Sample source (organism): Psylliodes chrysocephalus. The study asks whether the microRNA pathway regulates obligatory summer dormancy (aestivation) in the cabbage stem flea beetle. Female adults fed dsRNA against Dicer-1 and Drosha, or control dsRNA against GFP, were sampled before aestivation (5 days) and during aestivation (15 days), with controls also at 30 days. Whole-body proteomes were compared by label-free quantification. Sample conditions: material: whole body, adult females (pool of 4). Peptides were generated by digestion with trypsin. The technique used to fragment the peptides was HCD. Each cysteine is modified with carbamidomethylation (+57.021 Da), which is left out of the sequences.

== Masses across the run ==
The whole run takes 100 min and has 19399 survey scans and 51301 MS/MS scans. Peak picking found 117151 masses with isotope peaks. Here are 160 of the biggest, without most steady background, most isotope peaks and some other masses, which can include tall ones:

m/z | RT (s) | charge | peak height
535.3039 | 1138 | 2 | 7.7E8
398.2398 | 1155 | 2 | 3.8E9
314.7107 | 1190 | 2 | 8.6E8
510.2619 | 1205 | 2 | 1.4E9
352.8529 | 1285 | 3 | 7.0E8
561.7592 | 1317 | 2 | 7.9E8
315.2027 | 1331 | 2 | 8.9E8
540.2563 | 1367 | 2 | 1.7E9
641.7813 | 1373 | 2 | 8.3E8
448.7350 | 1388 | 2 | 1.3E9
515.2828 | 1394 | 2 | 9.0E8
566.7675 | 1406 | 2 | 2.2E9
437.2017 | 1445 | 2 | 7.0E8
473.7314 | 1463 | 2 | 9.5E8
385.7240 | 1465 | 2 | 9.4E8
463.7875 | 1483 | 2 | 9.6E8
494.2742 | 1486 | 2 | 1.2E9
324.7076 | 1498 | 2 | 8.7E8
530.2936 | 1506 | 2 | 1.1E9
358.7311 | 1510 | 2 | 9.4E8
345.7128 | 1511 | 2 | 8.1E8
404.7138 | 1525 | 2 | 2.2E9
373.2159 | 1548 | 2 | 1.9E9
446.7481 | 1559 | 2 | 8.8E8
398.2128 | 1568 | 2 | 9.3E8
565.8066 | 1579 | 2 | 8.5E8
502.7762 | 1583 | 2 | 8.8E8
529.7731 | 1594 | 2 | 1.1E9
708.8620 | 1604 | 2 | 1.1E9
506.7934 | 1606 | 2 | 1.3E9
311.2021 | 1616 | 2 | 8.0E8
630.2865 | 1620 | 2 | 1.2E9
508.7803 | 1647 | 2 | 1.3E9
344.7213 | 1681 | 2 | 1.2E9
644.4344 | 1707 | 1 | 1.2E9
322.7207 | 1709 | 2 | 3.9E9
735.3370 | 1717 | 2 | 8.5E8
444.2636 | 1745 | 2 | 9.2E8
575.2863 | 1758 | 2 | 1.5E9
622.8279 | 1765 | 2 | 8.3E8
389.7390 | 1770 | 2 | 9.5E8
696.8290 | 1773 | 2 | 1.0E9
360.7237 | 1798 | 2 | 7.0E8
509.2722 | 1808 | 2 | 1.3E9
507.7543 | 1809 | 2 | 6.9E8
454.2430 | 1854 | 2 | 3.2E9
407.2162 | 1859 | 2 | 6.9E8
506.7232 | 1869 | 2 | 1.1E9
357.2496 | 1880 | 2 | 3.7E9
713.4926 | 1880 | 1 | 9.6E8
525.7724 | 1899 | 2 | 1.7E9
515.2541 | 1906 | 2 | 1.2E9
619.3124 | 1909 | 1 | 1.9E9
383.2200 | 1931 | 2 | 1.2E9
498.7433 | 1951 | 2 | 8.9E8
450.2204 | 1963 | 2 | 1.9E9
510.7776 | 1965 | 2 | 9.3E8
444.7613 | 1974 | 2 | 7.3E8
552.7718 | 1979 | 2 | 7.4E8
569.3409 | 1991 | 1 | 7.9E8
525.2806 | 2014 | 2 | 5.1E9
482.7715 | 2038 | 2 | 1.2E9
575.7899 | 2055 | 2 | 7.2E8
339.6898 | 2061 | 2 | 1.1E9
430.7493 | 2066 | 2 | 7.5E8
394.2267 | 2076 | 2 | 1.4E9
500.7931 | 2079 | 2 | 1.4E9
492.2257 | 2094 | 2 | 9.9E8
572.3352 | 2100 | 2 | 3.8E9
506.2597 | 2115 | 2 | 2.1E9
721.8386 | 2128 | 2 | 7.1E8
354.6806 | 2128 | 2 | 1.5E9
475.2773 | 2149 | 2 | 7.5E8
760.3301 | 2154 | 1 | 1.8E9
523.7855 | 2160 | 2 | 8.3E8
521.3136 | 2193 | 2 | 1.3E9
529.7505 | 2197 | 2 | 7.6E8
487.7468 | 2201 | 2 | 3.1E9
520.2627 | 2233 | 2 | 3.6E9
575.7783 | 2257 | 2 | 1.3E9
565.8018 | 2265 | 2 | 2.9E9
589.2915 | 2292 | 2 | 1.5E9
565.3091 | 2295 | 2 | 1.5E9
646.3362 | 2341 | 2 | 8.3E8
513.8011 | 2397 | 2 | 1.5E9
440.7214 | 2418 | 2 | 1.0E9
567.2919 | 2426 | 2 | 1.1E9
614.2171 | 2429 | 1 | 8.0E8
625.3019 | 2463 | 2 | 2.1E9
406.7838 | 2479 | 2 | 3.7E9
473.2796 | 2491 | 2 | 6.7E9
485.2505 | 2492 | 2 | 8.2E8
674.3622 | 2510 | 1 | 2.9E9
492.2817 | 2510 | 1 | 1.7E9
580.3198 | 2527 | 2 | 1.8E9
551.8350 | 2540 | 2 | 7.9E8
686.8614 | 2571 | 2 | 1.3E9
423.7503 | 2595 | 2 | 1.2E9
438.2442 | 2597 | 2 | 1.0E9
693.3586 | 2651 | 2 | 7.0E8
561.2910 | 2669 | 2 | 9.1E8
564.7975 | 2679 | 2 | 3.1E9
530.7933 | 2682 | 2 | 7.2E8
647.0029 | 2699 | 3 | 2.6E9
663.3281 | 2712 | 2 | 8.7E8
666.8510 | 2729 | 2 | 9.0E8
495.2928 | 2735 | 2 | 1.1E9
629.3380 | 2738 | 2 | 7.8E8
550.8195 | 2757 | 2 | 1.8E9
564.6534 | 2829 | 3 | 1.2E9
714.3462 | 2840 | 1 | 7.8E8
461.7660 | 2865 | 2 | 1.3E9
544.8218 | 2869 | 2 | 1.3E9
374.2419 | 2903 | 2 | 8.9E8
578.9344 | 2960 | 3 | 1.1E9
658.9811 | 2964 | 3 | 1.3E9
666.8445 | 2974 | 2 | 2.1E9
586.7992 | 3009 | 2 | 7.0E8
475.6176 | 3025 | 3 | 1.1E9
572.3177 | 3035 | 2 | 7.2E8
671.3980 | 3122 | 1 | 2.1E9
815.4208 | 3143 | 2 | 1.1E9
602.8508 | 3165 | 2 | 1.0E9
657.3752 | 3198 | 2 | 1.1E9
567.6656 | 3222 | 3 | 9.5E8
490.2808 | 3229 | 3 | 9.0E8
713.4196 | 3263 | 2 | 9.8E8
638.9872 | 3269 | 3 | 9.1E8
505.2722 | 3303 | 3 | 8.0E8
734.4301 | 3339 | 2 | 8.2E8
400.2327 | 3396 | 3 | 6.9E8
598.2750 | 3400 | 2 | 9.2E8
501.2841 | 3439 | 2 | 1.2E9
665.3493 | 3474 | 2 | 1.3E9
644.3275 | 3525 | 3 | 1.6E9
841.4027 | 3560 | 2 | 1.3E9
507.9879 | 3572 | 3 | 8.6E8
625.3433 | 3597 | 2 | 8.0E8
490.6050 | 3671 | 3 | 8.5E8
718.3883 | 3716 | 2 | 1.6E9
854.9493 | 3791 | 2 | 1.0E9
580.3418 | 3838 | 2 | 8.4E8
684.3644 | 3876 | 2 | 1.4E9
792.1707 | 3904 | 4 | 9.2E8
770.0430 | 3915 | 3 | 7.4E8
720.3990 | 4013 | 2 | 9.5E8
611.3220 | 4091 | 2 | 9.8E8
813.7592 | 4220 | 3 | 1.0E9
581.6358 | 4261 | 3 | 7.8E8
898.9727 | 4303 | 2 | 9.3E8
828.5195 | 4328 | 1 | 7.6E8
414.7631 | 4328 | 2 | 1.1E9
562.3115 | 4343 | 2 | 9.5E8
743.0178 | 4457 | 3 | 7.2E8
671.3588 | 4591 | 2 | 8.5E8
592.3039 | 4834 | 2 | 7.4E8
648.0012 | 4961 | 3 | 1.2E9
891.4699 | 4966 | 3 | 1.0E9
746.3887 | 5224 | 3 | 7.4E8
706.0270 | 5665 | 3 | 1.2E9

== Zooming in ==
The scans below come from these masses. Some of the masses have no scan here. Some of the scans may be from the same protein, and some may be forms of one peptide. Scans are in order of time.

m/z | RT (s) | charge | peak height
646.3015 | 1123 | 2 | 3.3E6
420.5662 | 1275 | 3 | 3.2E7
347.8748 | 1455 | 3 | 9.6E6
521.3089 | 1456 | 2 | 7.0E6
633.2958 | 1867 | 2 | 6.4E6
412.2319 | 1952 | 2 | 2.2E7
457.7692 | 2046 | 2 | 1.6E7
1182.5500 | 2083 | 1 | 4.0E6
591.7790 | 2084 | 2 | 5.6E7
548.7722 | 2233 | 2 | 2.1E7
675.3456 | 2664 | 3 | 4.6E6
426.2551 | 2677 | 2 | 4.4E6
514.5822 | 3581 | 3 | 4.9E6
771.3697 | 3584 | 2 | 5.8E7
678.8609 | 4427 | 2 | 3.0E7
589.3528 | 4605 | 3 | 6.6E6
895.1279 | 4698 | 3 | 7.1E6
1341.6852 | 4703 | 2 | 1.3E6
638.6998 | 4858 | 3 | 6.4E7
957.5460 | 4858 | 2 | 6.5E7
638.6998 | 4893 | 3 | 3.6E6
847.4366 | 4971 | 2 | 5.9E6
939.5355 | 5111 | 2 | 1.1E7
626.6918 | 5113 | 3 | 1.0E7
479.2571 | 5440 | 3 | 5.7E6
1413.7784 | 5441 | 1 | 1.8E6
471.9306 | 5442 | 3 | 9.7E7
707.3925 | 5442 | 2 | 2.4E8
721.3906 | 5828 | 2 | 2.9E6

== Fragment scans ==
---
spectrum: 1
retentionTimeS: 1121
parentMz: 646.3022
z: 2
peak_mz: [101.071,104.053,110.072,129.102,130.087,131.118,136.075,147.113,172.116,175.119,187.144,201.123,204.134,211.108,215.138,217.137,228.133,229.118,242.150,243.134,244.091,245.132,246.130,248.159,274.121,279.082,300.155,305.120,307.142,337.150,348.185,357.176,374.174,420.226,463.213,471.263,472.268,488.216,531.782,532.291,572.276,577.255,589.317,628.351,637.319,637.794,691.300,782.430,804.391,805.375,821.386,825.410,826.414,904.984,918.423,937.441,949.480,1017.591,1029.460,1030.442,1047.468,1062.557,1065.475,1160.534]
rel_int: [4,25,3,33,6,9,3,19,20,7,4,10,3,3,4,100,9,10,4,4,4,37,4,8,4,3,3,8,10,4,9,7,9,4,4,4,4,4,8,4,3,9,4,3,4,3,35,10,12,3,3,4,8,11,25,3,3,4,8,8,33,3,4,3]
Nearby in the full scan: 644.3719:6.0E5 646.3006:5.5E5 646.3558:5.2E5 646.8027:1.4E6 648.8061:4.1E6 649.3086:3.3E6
Assignments:
| m/z | ion |
|---|---|
| 147.113 | y1 +K |
| 348.185 | y3 +SN |
| 463.213 | y4 +D |
| 577.255 | y5 +N |
| 691.300 | y6 +N |
| 804.391 | y7 +I |
| 918.423 | y8 +N |
| 1047.468 | y9 +E |
| 245.132 | b2 +ML |
| 374.174 | b3 +E |
| 488.216 | b4 +N |
| 129.102 | y1-18 |
| 130.087 | y1-17 |
| 337.150 | y6-18^2 |
| 1029.460 | y9-18 |
| 1030.442 | y9-17 |
| 217.137 | a2 |
| 637.794 | precursor-17^2 |
| 215.138 | int(LE-28) |
| 228.133 | int(NI) |
| 243.134 | int(LE) |
| 244.091 | int(EN) |
| 357.176 | int(LEN) |
| 104.053 | imm(M) |
Assignment: MLENINNDSNK, probability 0.99

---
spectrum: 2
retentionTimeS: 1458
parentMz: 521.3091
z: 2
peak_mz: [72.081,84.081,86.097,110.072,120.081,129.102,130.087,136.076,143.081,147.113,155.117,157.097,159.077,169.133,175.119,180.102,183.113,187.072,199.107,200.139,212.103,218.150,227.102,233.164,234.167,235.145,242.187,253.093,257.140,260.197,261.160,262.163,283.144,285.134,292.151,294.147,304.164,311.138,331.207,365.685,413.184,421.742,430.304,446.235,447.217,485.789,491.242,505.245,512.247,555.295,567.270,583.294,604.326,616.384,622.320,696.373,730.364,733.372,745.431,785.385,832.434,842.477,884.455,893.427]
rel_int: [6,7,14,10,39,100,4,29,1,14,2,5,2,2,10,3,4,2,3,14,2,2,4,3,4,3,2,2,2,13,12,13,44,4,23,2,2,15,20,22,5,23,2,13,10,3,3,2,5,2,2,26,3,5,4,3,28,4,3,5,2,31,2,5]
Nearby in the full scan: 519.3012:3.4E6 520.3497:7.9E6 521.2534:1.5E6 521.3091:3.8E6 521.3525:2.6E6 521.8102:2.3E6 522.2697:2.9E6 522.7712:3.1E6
Assignments:
| m/z | ion |
|---|---|
| 147.113 | y1 +K |
| 260.197 | y2 +L |
| 430.304 | y4 +VA |
| 616.384 | y5 +W |
| 745.431 | y6 +E |
| 842.477 | y7 +P |
| 421.742 | y7^2 |
| 485.789 | y8^2 +K |
| 200.139 | b2 +AK |
| 129.102 | y1-18 |
| 130.087 | y1-17 |
| 242.187 | y2-18 |
| 183.113 | b2-17 |
| 413.184 | int(PEW) |
| 512.247 | int(PEWV) |
| 696.373 | int(PEWVAL) |
| 72.081 | imm(V) |
| 84.081 | imm(K-17) |
| 86.097 | imm(L/I) |
Assignment: AKPEWVALK, probability 0.99

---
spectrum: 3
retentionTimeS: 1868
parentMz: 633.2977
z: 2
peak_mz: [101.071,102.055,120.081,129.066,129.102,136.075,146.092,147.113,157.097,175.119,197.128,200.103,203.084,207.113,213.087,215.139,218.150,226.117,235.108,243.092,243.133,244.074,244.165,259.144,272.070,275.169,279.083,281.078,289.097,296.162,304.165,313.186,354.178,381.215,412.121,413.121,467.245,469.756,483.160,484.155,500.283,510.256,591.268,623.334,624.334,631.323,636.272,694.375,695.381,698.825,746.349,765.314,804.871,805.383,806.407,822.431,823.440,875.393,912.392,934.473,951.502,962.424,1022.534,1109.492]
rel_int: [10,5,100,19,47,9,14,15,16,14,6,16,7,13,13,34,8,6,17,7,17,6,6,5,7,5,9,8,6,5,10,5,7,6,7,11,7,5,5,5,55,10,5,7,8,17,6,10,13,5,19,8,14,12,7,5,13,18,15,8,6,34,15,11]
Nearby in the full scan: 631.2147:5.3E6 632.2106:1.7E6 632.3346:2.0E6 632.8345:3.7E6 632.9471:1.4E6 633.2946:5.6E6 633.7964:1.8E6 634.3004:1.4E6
Assignments:
| m/z | ion |
|---|---|
| 147.113 | y1 +K |
| 275.169 | y2 +Q |
| 500.283 | y5 +PGA |
| 631.323 | y6 +M |
| 746.349 | y7 +D |
| 875.393 | y8 +E |
| 962.424 | y9 +S |
| 1109.492 | y10 +F |
| 157.097 | b2 +GV |
| 304.165 | b3 +F |
| 129.102 | a2 |
| 129.066 | int(GA) |
| 200.103 | int(AQ) |
| 207.113 | int(FS-28) |
| 226.117 | int(PGA) |
| 235.108 | int(FS) |
| 354.178 | int(PGAQ) |
| 101.071 | imm(Q) |
| 102.055 | imm(E) |
| 120.081 | imm(F) |
Assignment: GVFSEDMPGAQK, probability 0.99

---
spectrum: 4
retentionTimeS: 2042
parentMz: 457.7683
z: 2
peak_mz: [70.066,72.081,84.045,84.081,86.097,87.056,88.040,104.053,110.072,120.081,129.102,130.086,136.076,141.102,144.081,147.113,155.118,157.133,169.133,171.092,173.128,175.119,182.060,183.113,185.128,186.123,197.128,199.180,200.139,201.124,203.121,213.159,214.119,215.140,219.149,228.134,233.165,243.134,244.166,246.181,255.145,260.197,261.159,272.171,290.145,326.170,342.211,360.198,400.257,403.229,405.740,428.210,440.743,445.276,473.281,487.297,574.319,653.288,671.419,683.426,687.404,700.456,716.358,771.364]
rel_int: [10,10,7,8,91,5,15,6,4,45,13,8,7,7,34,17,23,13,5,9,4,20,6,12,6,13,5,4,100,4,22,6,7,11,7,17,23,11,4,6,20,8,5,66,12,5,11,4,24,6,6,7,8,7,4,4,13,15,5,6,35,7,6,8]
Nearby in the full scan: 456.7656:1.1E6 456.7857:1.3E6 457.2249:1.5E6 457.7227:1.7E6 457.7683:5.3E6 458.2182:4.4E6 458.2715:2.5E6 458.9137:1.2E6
Assignments:
| m/z | ion |
|---|---|
| 147.113 | y1 +K |
| 260.197 | y2 +L |
| 445.276 | y4 +NA |
| 574.319 | y5 +E |
| 687.404 | y6 +L |
| 228.134 | b2 +NI |
| 129.102 | y1-18 |
| 130.086 | y1-17 |
| 87.056 | a1 |
| 200.139 | a2 |
| 84.045 | imm(E-18) |
| 84.081 | imm(K-17) |
| 86.097 | imm(L/I) |
Assignment: NILENALK, probability 0.85

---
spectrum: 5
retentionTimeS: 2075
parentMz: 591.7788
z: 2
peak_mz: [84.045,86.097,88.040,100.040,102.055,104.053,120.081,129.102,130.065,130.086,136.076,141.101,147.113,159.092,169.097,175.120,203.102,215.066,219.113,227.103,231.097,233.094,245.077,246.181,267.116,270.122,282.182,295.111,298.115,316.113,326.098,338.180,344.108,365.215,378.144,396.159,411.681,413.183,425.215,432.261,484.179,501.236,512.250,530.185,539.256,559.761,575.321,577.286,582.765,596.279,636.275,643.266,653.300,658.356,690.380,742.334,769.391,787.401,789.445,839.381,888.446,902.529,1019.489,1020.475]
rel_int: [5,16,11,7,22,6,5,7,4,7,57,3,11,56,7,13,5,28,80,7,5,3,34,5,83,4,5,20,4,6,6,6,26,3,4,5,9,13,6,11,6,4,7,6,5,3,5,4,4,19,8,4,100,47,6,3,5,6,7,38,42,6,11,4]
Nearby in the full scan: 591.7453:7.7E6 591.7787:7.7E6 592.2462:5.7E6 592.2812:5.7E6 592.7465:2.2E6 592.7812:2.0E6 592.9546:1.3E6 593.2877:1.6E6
Assignments:
| m/z | ion |
|---|---|
| 147.113 | y1 +K |
| 246.181 | y2 +V |
| 432.261 | y3 +W |
| 658.356 | y5 +PE |
| 787.401 | y6 +E |
| 888.446 | y7 +T |
| 1019.489 | y8 +M |
| 295.111 | b2 +YM |
| 396.159 | b3 +T |
| 129.102 | y1-18 |
| 130.086 | y1-17 |
| 769.391 | y6-18 |
| 501.236 | y8-18^2 |
| 378.144 | b3-18 |
| 267.116 | a2 |
| 413.183 | int(PEW) |
| 512.250 | int(PEWV) |
| 84.045 | imm(E-18) |
| 102.055 | imm(E) |
| 104.053 | imm(M) |
| 136.076 | imm(Y) |
| 159.092 | imm(W) |
Assignment: YMTEPEWVK, probability 0.99

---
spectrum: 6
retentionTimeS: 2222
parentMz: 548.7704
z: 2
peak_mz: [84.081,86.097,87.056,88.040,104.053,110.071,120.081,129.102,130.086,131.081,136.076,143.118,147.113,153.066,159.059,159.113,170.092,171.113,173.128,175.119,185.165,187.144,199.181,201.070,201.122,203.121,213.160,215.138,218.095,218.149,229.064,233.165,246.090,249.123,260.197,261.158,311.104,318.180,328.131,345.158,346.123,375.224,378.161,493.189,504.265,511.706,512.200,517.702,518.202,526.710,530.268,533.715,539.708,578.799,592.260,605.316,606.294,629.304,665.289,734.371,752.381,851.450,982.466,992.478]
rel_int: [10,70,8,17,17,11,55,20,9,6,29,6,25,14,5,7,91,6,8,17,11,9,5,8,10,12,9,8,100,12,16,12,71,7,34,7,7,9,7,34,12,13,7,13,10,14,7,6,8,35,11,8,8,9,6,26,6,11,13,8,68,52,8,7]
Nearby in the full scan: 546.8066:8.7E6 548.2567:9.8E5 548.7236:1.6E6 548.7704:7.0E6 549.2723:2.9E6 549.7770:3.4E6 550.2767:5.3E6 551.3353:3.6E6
Assignments:
| m/z | ion |
|---|---|
| 147.113 | y1 +K |
| 260.197 | y2 +L |
| 375.224 | y3 +D |
| 504.265 | y4 +E |
| 605.316 | y5 +T |
| 752.381 | y6 +F |
| 851.450 | y7 +V |
| 246.090 | b2 +NM |
| 345.158 | b3 +V |
| 129.102 | y1-18 |
| 130.086 | y1-17 |
| 734.371 | y6-18 |
| 229.064 | b2-17 |
| 328.131 | b3-17 |
| 87.056 | a1 |
| 218.095 | a2 |
| 249.123 | int(FT) |
| 346.123 | int(TED) |
| 493.189 | int(FTED) |
| 84.081 | imm(K-17) |
| 86.097 | imm(L/I) |
| 88.040 | imm(D) |
| 104.053 | imm(M) |
| 120.081 | imm(F) |
Assignment: NMVFTEDLK, probability 0.99

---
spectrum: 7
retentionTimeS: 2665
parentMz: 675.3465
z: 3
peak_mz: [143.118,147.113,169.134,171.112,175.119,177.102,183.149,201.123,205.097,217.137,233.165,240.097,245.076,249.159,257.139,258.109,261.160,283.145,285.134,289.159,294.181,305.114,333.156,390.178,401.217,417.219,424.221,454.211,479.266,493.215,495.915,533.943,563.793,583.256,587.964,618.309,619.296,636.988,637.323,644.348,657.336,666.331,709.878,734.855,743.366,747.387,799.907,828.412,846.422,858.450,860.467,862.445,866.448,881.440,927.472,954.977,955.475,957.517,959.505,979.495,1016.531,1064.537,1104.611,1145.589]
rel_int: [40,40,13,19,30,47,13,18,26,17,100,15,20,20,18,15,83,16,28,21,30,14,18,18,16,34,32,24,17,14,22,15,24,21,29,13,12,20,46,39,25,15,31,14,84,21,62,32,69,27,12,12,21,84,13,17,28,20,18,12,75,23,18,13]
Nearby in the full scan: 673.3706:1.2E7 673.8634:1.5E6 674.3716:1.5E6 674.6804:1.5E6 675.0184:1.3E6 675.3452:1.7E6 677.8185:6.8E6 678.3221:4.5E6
Assignments:
| m/z | ion |
|---|---|
| 147.113 | y1 +K |
| 294.181 | y2 +F |
| 454.211 | y3 +C |
| 583.256 | y4 +E |
| 866.448 | y7 +LAV |
| 743.366 | y12^2 |
| 799.907 | y13^2 +L |
| 881.440 | y14^2 +Y |
| 587.964 | y14^3 |
| 954.977 | y15^2 +F |
| 636.988 | y15^3 |
| 261.160 | b2 +LF |
| 424.221 | b3 +Y |
| 333.156 | y5-17^2 |
| 666.331 | y11-17^2 |
| 734.855 | y12-17^2 |
| 233.165 | a2 |
| 637.323 | y15^3+i |
| 955.475 | y15^2+i |
Assignment: LFYLHNRPDLAVECFK as its M+2 isotope, probability 0.99

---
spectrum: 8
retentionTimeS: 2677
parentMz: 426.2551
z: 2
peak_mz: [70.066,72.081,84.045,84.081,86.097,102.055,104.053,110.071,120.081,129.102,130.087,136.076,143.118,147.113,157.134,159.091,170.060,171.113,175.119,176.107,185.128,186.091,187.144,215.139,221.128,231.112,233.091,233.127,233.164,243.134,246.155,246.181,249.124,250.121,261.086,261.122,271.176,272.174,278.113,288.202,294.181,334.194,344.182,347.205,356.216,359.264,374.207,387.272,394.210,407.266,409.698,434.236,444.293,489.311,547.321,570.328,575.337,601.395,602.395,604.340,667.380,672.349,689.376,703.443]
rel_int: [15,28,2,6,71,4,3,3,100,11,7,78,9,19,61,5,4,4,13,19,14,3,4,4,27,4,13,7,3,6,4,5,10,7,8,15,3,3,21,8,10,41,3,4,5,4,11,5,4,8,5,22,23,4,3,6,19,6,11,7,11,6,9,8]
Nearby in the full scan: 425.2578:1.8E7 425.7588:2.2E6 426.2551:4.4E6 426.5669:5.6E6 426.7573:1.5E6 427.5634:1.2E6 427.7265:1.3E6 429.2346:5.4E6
Assignments:
| m/z | ion |
|---|---|
| 147.113 | y1 +K |
| 294.181 | y2 +F |
| 407.266 | y3 +I |
| 570.328 | y4 +Y |
| 667.380 | y5 +P |
| 334.194 | y5^2 |
| 185.128 | b2 +AL |
| 129.102 | y1-18 |
| 130.087 | y1-17 |
| 157.134 | a2 |
| 233.127 | int(PY-28) |
| 261.122 | int(PY) |
| 374.207 | int(LPY) |
| 70.066 | imm(P) |
| 84.081 | imm(K-17) |
| 86.097 | imm(L/I) |
| 120.081 | imm(F) |
| 136.076 | imm(Y) |
Assignment: ALPYIFK, probability 0.70

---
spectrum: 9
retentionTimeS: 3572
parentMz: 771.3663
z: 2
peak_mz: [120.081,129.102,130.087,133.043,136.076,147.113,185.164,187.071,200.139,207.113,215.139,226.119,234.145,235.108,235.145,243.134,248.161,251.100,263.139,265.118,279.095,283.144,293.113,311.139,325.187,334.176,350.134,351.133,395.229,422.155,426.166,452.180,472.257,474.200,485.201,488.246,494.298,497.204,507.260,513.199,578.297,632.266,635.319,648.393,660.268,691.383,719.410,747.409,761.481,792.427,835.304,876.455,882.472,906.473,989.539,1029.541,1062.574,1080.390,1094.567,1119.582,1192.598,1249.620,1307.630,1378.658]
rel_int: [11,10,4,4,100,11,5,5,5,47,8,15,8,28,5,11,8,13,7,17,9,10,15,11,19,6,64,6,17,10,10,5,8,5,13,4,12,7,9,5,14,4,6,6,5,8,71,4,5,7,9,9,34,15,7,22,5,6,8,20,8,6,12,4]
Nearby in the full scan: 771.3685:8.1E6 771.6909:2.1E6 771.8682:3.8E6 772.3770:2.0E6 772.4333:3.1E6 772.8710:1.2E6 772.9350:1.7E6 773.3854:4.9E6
Assignments:
| m/z | ion |
|---|---|
| 147.113 | y1 +K |
| 747.409 | y6 |
| 876.455 | y7 +E |
| 989.539 | y8 +L |
| 1249.620 | y10 +EM |
| 1378.658 | y11 +E |
| 293.113 | b2 +YE |
| 422.155 | b3 +E |
| 129.102 | y1-18 |
| 130.087 | y1-17 |
| 265.118 | a2 |
| 133.043 | imm(C(cam)) |
| 136.076 | imm(Y) |
Assignment: YEEMLECVDLIK, probability 0.99
Likely interfering peptide: EGICGSCAMNIGGVNTLACISK (3+), giving b2 187.071, y2 234.145, y4 507.260, y5 578.297, y6 691.383, y7 792.427, b8 835.304, y8 906.473, b10 1080.390, y11 1119.582

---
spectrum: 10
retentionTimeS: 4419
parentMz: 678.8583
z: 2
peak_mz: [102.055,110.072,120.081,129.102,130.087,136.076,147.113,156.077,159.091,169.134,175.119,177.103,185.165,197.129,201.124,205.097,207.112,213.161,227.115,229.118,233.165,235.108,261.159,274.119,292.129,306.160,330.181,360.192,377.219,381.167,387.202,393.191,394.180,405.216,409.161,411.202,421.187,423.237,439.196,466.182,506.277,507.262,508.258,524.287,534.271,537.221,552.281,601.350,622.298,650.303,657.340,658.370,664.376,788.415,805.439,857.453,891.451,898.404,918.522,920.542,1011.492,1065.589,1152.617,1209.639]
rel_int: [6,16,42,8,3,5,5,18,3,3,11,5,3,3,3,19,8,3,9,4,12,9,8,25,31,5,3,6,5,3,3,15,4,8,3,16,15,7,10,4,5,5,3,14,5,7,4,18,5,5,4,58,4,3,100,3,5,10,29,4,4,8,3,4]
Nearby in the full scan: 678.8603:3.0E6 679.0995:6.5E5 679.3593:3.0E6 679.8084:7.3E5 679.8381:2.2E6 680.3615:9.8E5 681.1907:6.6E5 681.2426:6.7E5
Assignments:
| m/z | ion |
|---|---|
| 175.119 | y1 +R |
| 306.160 | y2 +M |
| 601.350 | y5 +PVV |
| 658.370 | y6 +G |
| 805.439 | y7 +F |
| 918.522 | y8 +I |
| 1065.589 | y9 +F |
| 1152.617 | y10 +S |
| 1209.639 | y11 +G |
| 205.097 | b2 +FG |
| 292.129 | b3 +S |
| 439.196 | b4 +F |
| 552.281 | b5 +I |
| 788.415 | y7-17 |
| 274.119 | b3-18 |
| 421.187 | b4-18 |
| 534.271 | b5-18 |
| 177.103 | a2 |
| 411.202 | a4 |
| 524.287 | a5 |
| 169.134 | int(PV-28) |
| 197.129 | int(PV) |
| 207.112 | int(SF-28) |
| 233.165 | int(FI-28) |
| 235.108 | int(SF) |
| 261.159 | int(FI) |
| 120.081 | imm(F) |
Assignment: FGSFIFGPVVMR, probability 0.99

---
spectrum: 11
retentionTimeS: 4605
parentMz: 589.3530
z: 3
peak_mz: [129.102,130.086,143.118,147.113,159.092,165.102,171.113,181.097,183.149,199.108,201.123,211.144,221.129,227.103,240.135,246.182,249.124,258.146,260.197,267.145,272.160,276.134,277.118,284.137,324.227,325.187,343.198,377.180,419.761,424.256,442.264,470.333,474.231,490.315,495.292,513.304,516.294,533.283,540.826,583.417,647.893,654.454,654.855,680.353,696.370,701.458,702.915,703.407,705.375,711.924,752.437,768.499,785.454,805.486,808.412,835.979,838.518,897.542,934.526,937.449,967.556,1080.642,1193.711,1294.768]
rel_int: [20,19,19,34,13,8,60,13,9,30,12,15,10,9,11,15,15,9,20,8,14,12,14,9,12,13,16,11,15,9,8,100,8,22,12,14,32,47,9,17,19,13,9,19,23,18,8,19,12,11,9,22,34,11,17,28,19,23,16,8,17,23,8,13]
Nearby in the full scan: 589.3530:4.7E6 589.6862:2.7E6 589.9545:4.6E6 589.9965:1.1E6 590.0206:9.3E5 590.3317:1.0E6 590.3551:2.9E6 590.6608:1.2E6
Assignments:
| m/z | ion |
|---|---|
| 147.113 | y1 +K |
| 260.197 | y2 +L |
| 470.333 | y4 +PI |
| 583.417 | y5 +I |
| 654.454 | y6 +A |
| 768.499 | y7 +N |
| 897.542 | y8 +E |
| 171.113 | b2 +VA |
| 258.146 | b3 +S |
| 442.264 | b5 +LA |
| 513.304 | b6 +A |
| 129.102 | y1-18 |
| 130.086 | y1-17 |
| 240.135 | b3-18 |
| 424.256 | b5-18 |
| 495.292 | b6-18 |
| 752.437 | b9-18 |
| 143.118 | a2 |
| 272.160 | int(ASL) |
| 324.227 | int(IPI) |
| 343.198 | int(ASLA) |
Assignment: VASLAALGSVENAIPILK, probability 0.99

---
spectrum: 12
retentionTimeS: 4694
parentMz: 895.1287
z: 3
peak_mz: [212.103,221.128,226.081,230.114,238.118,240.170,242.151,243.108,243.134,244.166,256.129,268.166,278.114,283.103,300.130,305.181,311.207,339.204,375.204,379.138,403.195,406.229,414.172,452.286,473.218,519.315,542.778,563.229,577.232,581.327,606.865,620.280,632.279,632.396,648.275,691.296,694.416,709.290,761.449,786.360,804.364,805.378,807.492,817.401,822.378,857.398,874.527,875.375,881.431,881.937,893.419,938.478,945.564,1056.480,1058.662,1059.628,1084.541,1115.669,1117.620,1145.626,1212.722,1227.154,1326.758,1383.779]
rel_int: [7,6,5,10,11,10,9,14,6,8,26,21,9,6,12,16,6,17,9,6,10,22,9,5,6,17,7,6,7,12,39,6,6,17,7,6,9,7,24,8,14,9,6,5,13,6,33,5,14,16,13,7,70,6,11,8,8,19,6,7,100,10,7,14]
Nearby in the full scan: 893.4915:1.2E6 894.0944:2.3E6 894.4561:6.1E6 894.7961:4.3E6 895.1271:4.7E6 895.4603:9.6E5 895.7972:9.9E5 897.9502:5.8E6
Assignments:
| m/z | ion |
|---|---|
| 305.181 | y3 +SAK |
| 406.229 | y4 +T |
| 519.315 | y5 +L |
| 632.396 | y6 +I |
| 761.449 | y7 +E |
| 874.527 | y8 +L |
| 945.564 | y9 +A |
| 1058.662 | y10 +I |
| 1115.669 | y11 +G |
| 1212.722 | y12 +P |
| 606.865 | y12^2 |
| 1326.758 | y13 +N |
| 1383.779 | y14 +G |
| 709.290 | b7 |
| 822.378 | b8 +L |
| 893.419 | b9 +A |
| 1056.480 | b10 +Y |
| 256.129 | b3-18 |
| 403.195 | b4-18 |
| 563.229 | b5-18 |
| 691.296 | b7-18 |
| 804.364 | b8-18 |
| 212.103 | int(NP) |
| 242.151 | int(AGL) |
| 243.108 | int(NQ) |
| 243.134 | int(LE) |
| 268.166 | int(PGI) |
| 278.114 | int(YN) |
| 300.130 | int(NQG) |
| 339.204 | int(PGIA) |
| 414.172 | int(NQGN) |
| 452.286 | int(PGIAL) |
| 581.327 | int(PGIALE) |
Assignment: ATTFCAGLAYNQGNPGIALEILTSAK as its M+2 isotope, probability 0.98

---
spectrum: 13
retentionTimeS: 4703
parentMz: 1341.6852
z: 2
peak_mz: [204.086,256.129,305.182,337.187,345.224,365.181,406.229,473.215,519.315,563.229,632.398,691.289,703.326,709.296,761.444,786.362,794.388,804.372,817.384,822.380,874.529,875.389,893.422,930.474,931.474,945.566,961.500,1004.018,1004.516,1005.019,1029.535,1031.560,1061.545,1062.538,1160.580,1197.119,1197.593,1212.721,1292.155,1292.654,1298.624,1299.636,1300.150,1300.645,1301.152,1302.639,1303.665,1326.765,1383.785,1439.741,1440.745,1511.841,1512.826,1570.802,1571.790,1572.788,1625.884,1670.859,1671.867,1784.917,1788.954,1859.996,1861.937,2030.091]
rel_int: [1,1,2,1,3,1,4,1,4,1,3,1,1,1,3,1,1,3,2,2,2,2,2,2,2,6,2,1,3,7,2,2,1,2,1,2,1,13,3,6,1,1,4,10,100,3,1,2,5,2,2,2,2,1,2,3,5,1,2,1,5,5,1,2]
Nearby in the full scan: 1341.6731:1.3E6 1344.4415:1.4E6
Assignments:
| m/z | ion |
|---|---|
| 305.182 | y3 +SAK |
| 406.229 | y4 +T |
| 519.315 | y5 +L |
| 632.398 | y6 +I |
| 761.444 | y7 +E |
| 874.529 | y8 +L |
| 945.566 | y9 +A |
| 1212.721 | y12 +PGI |
| 1326.765 | y13 +N |
| 1383.785 | y14 +G |
| 1511.841 | y15 +Q |
| 1625.884 | y16 +N |
| 1788.954 | y17 +Y |
| 1859.996 | y18 +A |
| 2030.091 | y20 +GL |
| 709.296 | b7 |
| 822.380 | b8 +L |
| 893.422 | b9 +A |
| 256.129 | b3-18 |
| 563.229 | b5-18 |
| 691.289 | b7-18 |
| 804.372 | b8-18 |
| 794.388 | a8 |
Assignment: ATTFCAGLAYNQGNPGIALEILTSAK as its M+1 isotope, probability 0.99

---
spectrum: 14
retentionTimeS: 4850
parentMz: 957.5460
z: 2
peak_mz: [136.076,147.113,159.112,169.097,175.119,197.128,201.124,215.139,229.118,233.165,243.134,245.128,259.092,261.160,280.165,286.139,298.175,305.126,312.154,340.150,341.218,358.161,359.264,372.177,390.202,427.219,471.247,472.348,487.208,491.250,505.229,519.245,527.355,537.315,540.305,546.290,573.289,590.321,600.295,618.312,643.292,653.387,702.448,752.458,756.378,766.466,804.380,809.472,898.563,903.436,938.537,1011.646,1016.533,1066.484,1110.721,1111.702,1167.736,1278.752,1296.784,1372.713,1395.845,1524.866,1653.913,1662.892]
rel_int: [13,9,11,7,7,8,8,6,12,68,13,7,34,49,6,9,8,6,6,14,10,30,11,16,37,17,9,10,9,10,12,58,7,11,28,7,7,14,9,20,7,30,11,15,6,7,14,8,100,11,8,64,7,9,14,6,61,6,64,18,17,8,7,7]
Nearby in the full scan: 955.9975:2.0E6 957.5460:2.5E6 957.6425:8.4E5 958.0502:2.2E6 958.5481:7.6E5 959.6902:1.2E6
Assignments:
| m/z | ion |
|---|---|
| 147.113 | y1 +K |
| 359.264 | y3 +LV |
| 472.348 | y4 +I |
| 702.448 | y6 +TE |
| 898.563 | y8 +PV |
| 1011.646 | y9 +I |
| 1110.721 | y10 +V |
| 1167.736 | y11 +G |
| 1296.784 | y12 +E |
| 1395.845 | y13 +V |
| 1524.866 | y14 +E |
| 1653.913 | y15 +E |
| 261.160 | b2 +FI |
| 390.202 | b3 +E |
| 519.245 | b4 +E |
| 618.312 | b5 +V |
| 804.380 | b7 +EG |
| 903.436 | b8 +V |
| 1016.533 | b9 +I |
| 1278.752 | y12-18 |
| 600.295 | b5-18 |
| 233.165 | a2 |
| 491.250 | a4 |
| 590.321 | a5 |
| 197.128 | int(PV) |
| 201.124 | int(VT) |
| 215.139 | int(IE-28) |
| 229.118 | int(EV) |
| 243.134 | int(IE) |
| 259.092 | int(EE) |
| 280.165 | int(PVT-18) |
| 286.139 | int(VEG) |
| 298.175 | int(PVT) |
| 340.150 | int(EEV-18) |
| 358.161 | int(EEV) |
| 372.177 | int(IEE) |
| 427.219 | int(PVTE) |
| 471.247 | int(IEEV) |
| 540.305 | int(PVTEI) |
| 653.387 | int(PVTEIL) |
Assignment: FIEEVEGVIPVTEILVK, probability 0.99

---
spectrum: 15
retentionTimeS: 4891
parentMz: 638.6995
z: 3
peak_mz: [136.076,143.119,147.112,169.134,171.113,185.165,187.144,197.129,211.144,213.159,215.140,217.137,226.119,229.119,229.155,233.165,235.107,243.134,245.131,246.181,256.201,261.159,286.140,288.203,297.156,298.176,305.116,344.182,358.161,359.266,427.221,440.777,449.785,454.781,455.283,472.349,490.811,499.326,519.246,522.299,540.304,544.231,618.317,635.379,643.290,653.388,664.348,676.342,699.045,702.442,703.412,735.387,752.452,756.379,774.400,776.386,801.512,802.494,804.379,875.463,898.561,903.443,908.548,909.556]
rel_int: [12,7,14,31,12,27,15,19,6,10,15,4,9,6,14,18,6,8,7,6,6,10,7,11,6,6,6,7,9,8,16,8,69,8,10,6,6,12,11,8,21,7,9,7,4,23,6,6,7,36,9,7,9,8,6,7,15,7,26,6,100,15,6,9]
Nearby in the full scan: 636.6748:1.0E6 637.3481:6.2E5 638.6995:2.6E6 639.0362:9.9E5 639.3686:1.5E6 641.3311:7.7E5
Same neutral mass as scan 14, at another charge. Shared peaks include scan 14's b5, b7, b8, y1, y3, y4, y6 and y8.
Assignments:
| m/z | ion |
|---|---|
| 147.112 | y1 +K |
| 246.181 | y2 +V |
| 359.266 | y3 +L |
| 472.349 | y4 +I |
| 702.442 | y6 +TE |
| 801.512 | y7 +V |
| 898.561 | y8 +P |
| 449.785 | y8^2 |
| 261.159 | b2 +FI |
| 519.246 | b4 +EE |
| 618.317 | b5 +V |
| 804.379 | b7 +EG |
| 903.443 | b8 +V |
| 229.155 | y2-17 |
| 440.777 | y8-18^2 |
| 233.165 | a2 |
| 776.386 | a7 |
| 169.134 | int(PV-28) |
| 185.165 | int(VI-28) |
| 197.129 | int(PV) |
| 211.144 | int(IP) |
| 213.159 | int(VI) |
| 215.140 | int(IE-28) |
| 229.119 | int(EV) |
| 243.134 | int(IE) |
| 286.140 | int(VEG) |
| 298.176 | int(PVT) |
| 344.182 | int(TEI) |
| 358.161 | int(EEV) |
| 427.221 | int(PVTE) |
| 540.304 | int(PVTEI) |
| 653.388 | int(PVTEIL) |
Assignment: FIEEVEGVIPVTEILVK, probability 0.99

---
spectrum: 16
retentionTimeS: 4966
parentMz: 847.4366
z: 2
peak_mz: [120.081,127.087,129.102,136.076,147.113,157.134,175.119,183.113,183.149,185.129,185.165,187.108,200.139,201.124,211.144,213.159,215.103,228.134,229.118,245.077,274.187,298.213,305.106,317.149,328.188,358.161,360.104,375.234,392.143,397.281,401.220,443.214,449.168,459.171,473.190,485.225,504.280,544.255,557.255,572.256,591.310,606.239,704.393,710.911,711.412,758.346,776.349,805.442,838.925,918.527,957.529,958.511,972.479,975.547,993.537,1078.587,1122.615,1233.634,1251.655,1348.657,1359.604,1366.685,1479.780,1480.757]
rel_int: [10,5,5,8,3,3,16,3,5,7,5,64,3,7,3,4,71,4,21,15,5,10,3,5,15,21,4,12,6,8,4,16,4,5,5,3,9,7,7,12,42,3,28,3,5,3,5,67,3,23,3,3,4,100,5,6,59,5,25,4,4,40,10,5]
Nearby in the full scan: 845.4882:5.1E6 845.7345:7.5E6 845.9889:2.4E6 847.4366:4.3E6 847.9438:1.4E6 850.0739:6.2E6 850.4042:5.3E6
Assignments:
| m/z | ion |
|---|---|
| 175.119 | y1 +R |
| 274.187 | y2 +V |
| 375.234 | y3 +T |
| 504.280 | y4 +E |
| 591.310 | y5 +S |
| 704.393 | y6 +I |
| 805.442 | y7 +T |
| 918.527 | y8 +L |
| 975.547 | y9 +G |
| 1122.615 | y10 +F |
| 1251.655 | y11 +E |
| 1366.685 | y12 +D |
| 1479.780 | y13 +L |
| 215.103 | b2 +DV |
| 328.188 | b3 +L |
| 443.214 | b4 +D |
| 572.256 | b5 +E |
| 776.349 | b7 +FG |
| 957.529 | y9-18 |
| 187.108 | a2 |
| 838.925 | precursor-17^2 |
| 183.113 | int(IS-18) |
| 185.165 | int(VL-28) |
| 201.124 | int(IS) |
| 213.159 | int(VL) |
| 229.118 | int(LD) |
| 245.077 | int(DE) |
| 358.161 | int(LDE) |
| 392.143 | int(DEF) |
| 449.168 | int(DEFG) |
| 120.081 | imm(F) |
Assignment: DVLDEFGLTISETVR, probability 0.99

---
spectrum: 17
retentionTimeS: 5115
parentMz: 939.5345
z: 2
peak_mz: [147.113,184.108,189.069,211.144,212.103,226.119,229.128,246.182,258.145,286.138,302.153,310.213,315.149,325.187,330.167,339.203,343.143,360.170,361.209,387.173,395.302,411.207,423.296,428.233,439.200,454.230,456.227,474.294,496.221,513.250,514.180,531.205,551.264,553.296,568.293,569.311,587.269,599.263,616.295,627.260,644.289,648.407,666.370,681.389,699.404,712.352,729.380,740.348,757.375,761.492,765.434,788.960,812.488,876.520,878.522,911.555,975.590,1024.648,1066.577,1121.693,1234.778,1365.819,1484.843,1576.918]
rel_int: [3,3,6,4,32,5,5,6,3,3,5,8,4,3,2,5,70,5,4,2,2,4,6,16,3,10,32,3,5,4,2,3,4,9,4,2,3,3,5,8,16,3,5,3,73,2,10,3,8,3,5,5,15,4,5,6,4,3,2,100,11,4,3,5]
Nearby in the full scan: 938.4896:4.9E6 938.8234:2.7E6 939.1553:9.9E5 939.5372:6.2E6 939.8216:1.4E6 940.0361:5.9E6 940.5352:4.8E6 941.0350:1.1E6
Assignments:
| m/z | ion |
|---|---|
| 147.113 | y1 +K |
| 246.182 | y2 +V |
| 361.209 | y3 +D |
| 474.294 | y4 +I |
| 699.404 | y6 +PQ |
| 812.488 | y7 +I |
| 911.555 | y8 +V |
| 1024.648 | y9 +L |
| 1121.693 | y10 +P |
| 1234.778 | y11 +L |
| 1365.819 | y12 +M |
| 1576.918 | y14 +PN |
| 788.960 | y14^2 |
| 189.069 | b2 +MG |
| 302.153 | b3 +I |
| 513.250 | b5 +PN |
| 644.289 | b6 +M |
| 757.375 | b7 +L |
| 1066.577 | b10 +PLV |
| 681.389 | y6-18 |
| 496.221 | b5-17 |
| 627.260 | b6-17 |
| 740.348 | b7-17 |
| 616.295 | a6 |
| 729.380 | a7 |
| 184.108 | int(PN-28) |
| 211.144 | int(IP) |
| 212.103 | int(PN) |
| 226.119 | int(PQ) |
| 310.213 | int(PLV) |
| 325.187 | int(IPN) |
| 339.203 | int(IPQ) |
| 343.143 | int(PNM) |
| 423.296 | int(LPLV) |
| 454.230 | int(PQID) |
| 456.227 | int(IPNM) |
| 553.296 | int(PQIDV) |
| 648.407 | int(PLVIPQ) |
| 666.370 | int(PNMLPL) |
Assignment: MGIPNMLPLVIPQIDVK, probability 0.99

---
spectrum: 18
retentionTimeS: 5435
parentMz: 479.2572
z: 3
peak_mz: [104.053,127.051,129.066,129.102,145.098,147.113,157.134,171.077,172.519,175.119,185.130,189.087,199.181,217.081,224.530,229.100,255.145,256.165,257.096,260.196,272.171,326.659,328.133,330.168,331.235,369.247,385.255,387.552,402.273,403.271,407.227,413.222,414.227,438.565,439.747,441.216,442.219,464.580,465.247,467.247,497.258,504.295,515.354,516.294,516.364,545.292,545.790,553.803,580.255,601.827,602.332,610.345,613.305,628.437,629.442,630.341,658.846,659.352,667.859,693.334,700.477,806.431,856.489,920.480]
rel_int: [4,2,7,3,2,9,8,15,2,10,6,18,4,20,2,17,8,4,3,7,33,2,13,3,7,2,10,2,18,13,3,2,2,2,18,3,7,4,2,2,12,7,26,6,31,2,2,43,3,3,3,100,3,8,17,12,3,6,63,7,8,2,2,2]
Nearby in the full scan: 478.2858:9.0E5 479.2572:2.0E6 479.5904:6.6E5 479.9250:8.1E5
Assignments:
| m/z | ion |
|---|---|
| 175.119 | y1 +R |
| 272.171 | y2 +P |
| 385.255 | y3 +I |
| 516.294 | y4 +M |
| 630.341 | y5 +N |
| 497.258 | y8^2 +D[Cation:Na]IL |
| 553.803 | y9^2 +L |
| 610.345 | y10^2 +L |
| 667.859 | y11^2 +D |
| 217.081 | b2 +TD |
| 330.168 | b3 +L |
| 580.255 | b5 +LD[Cation:Na] |
| 693.334 | b6 +I |
| 806.431 | b7 +L |
| 920.480 | b8 +N |
| 255.145 | y2-17 |
| 613.305 | y5-17 |
| 545.292 | y9-17^2 |
| 601.827 | y10-17^2 |
| 658.846 | y11-18^2 |
| 659.352 | y11-17^2 |
| 189.087 | a2 |
| 104.053 | imm(M) |
| 545.790 | y9-17^2+i |
| 602.332 | y10-17^2+i |
Assignment: TDLLDILNMIPR, carrying a sodium ion in place of a proton (+21.982 Da) at an undetermined site, probability 0.90

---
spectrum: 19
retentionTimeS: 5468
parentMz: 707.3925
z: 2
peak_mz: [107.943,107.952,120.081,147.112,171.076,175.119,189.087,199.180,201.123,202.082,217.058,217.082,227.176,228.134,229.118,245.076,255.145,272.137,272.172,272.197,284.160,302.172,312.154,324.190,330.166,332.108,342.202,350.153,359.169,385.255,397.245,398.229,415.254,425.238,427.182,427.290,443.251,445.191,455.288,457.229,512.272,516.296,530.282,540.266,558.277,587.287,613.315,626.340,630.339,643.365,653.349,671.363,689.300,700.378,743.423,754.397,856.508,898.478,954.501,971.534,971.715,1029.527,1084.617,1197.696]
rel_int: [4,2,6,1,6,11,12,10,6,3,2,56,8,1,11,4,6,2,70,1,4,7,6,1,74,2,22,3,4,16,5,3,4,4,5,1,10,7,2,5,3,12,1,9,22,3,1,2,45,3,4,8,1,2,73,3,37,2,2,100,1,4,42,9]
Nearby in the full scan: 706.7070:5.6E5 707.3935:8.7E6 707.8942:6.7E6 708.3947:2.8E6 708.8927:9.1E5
Compared with scan 18, this peptide measures about 21.98 Da lighter. The peaks in common include scan 18's b2, b3, y1, y2, y3, y4 and y5. Shifted by that mass: that scan's b5 to 558.277, b6 to 671.363.
Assignments:
| m/z | ion |
|---|---|
| 175.119 | y1 +R |
| 272.172 | y2 +P |
| 385.255 | y3 +I |
| 516.296 | y4 +M |
| 630.339 | y5 +N |
| 743.423 | y6 +L |
| 856.508 | y7 +I |
| 971.534 | y8 +D |
| 1084.617 | y9 +L |
| 1197.696 | y10 +L |
| 217.082 | b2 +TD |
| 330.166 | b3 +L |
| 443.251 | b4 +L |
| 558.277 | b5 +D |
| 671.363 | b6 +I |
| 1029.527 | b9 +LNM |
| 255.145 | y2-17 |
| 613.315 | y5-17 |
| 954.501 | y8-17 |
| 312.154 | b3-18 |
| 425.238 | b4-18 |
| 540.266 | b5-18 |
| 653.349 | b6-18 |
| 189.087 | a2 |
| 302.172 | a3 |
| 415.254 | a4 |
| 530.282 | a5 |
| 643.365 | a6 |
| 199.180 | int(LL-28) |
| 201.123 | int(DL-28) |
| 227.176 | int(LL) |
| 228.134 | int(LN) |
| 229.118 | int(DL) |
| 342.202 | int(DLL) |
| 455.288 | int(LLDI) |
| 457.229 | int(DLLD) |
Assignment: TDLLDILNMIPR, probability 0.99

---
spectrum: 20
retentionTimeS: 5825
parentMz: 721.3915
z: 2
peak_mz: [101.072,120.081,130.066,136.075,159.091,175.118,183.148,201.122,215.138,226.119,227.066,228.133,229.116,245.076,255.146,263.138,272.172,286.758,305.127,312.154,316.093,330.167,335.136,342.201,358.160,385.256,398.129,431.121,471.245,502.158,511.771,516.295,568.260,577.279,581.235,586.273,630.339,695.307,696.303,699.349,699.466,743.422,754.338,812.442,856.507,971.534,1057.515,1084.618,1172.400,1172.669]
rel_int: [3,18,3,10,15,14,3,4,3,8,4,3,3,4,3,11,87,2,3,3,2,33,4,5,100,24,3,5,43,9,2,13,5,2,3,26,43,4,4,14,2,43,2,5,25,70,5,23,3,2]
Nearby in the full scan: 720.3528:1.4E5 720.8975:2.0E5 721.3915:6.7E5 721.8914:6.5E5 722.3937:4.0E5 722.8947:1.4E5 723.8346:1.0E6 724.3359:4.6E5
Compared with scan 19, this peptide measures about 28.00 Da heavier. The peaks in common include that scan's y2, y3, y4, y5, y6, y7, y8 and y9. Shifted by that mass: that scan's b2 to 245.076, b3 to 358.160, b4 to 471.245, b5 to 586.273, b6 to 699.349.
Assignments:
| m/z | ion |
|---|---|
| 175.118 | y1 +R |
| 272.172 | y2 +P |
| 385.256 | y3 +I |
| 516.295 | y4 +M |
| 630.339 | y5 +N |
| 743.422 | y6 +L |
| 856.507 | y7 +I |
| 971.534 | y8 +D |
| 1084.618 | y9 +L |
| 245.076 | b2 +[Formyl]-TD |
| 358.160 | b3 +L |
| 471.245 | b4 +L |
| 586.273 | b5 +D |
| 699.349 | b6 +I |
| 812.442 | b7 +L |
| 1057.515 | b9 +NM |
| 255.146 | y2-17 |
| 227.066 | b2-18 |
| 568.260 | b5-18 |
| 330.167 | a3 |
| 201.122 | int(DL-28) |
| 228.133 | int(LN) |
| 229.116 | int(DL) |
| 342.201 | int(DLL) |
Assignment: [Formyl]-TDLLDILNMIPR, probability 0.85

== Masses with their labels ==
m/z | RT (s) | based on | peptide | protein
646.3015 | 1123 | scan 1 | MLENINNDSNK | Pentatricopeptide repeat-containing protein (A0A9P0CMI8)
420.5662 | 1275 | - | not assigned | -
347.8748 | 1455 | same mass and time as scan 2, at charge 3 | AKPEWVALK | Uncharacterized protein (A0A9P0GL72)
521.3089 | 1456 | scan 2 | AKPEWVALK | Uncharacterized protein (A0A9P0GL72)
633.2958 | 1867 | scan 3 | GVFSEDMPGAQK | Pentatricopeptide repeat-containing protein (A0A9P0CMI8)
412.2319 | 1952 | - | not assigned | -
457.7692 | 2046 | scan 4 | NILENALK | Uncharacterized protein (A0A9P0GL72)
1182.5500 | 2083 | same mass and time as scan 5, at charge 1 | YMTEPEWVK | Uncharacterized protein (A0A9P0GL72)
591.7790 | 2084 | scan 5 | YMTEPEWVK | Uncharacterized protein (A0A9P0GL72)
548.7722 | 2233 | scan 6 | NMVFTEDLK | Pentatricopeptide repeat-containing protein (A0A9P0CMI8)
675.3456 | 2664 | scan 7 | LFYLHNRPDLAVECFK as its M+2 isotope | Pentatricopeptide repeat-containing protein (A0A9P0CMI8)
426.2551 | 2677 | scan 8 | ALPYIFK (uncertain) | Protein takeout-like (A0A9P0CZE0), if the peptide is right
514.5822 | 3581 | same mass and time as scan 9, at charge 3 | YEEMLECVDLIK | Pentatricopeptide repeat-containing protein (A0A9P0CMI8)
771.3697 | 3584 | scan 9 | YEEMLECVDLIK | Pentatricopeptide repeat-containing protein (A0A9P0CMI8)
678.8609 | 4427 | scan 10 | FGSFIFGPVVMR | Pentatricopeptide repeat-containing protein (A0A9P0CMI8)
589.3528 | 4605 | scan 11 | VASLAALGSVENAIPILK | Pentatricopeptide repeat-containing protein (A0A9P0CMI8)
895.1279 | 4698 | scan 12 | ATTFCAGLAYNQGNPGIALEILTSAK as its M+2 isotope | Pentatricopeptide repeat-containing protein (A0A9P0CMI8)
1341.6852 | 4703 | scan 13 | ATTFCAGLAYNQGNPGIALEILTSAK as its M+1 isotope | Pentatricopeptide repeat-containing protein (A0A9P0CMI8)
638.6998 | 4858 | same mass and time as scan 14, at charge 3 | FIEEVEGVIPVTEILVK | Uncharacterized protein (A0A9P0GL72)
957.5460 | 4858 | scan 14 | FIEEVEGVIPVTEILVK | Uncharacterized protein (A0A9P0GL72)
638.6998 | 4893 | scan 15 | FIEEVEGVIPVTEILVK | Uncharacterized protein (A0A9P0GL72)
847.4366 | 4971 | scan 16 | DVLDEFGLTISETVR | Protein takeout-like (A0A9P0CZE0)
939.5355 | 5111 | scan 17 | MGIPNMLPLVIPQIDVK | Protein takeout-like (A0A9P0CZE0)
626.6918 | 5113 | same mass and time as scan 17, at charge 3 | MGIPNMLPLVIPQIDVK | Protein takeout-like (A0A9P0CZE0)
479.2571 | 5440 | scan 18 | TDLLDILNMIPR + a sodium ion in place of a proton (+21.982 Da) (site open) | Uncharacterized protein (A0A9P0GL72)
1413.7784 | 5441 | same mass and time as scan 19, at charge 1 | TDLLDILNMIPR | Uncharacterized protein (A0A9P0GL72)
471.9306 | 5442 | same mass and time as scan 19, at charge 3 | TDLLDILNMIPR | Uncharacterized protein (A0A9P0GL72)
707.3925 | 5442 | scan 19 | TDLLDILNMIPR | Uncharacterized protein (A0A9P0GL72)
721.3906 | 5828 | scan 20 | [Formyl]-TDLLDILNMIPR | Uncharacterized protein (A0A9P0GL72)

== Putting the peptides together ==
- Scans 1, 3, 6, 7, 9, 10, 11, 12 and 13: 8 peptides of Pentatricopeptide repeat-containing protein (PSYICH_LOCUS3143, A0A9P0CMI8). These scans cover residues 74-93, 124-151, 178-189, 240-265 and 491-520 of its 630 residues.
- Scans 2, 4, 5, 14, 15, 18, 19 and 20: 5 peptides of Uncharacterized protein (PSYICH_LOCUS13462, A0A9P0GL72). These scans cover residues 42-53, 76-84, 91-99, 140-156 and 181-188 of its 224 residues.
- Scans 16 and 17: 2 peptides of Protein takeout-like (PSYICH_LOCUS11218, A0A9P0CZE0). These scans cover residues 76-92 and 227-241 of its 263 residues. Scan 8 may belong here too.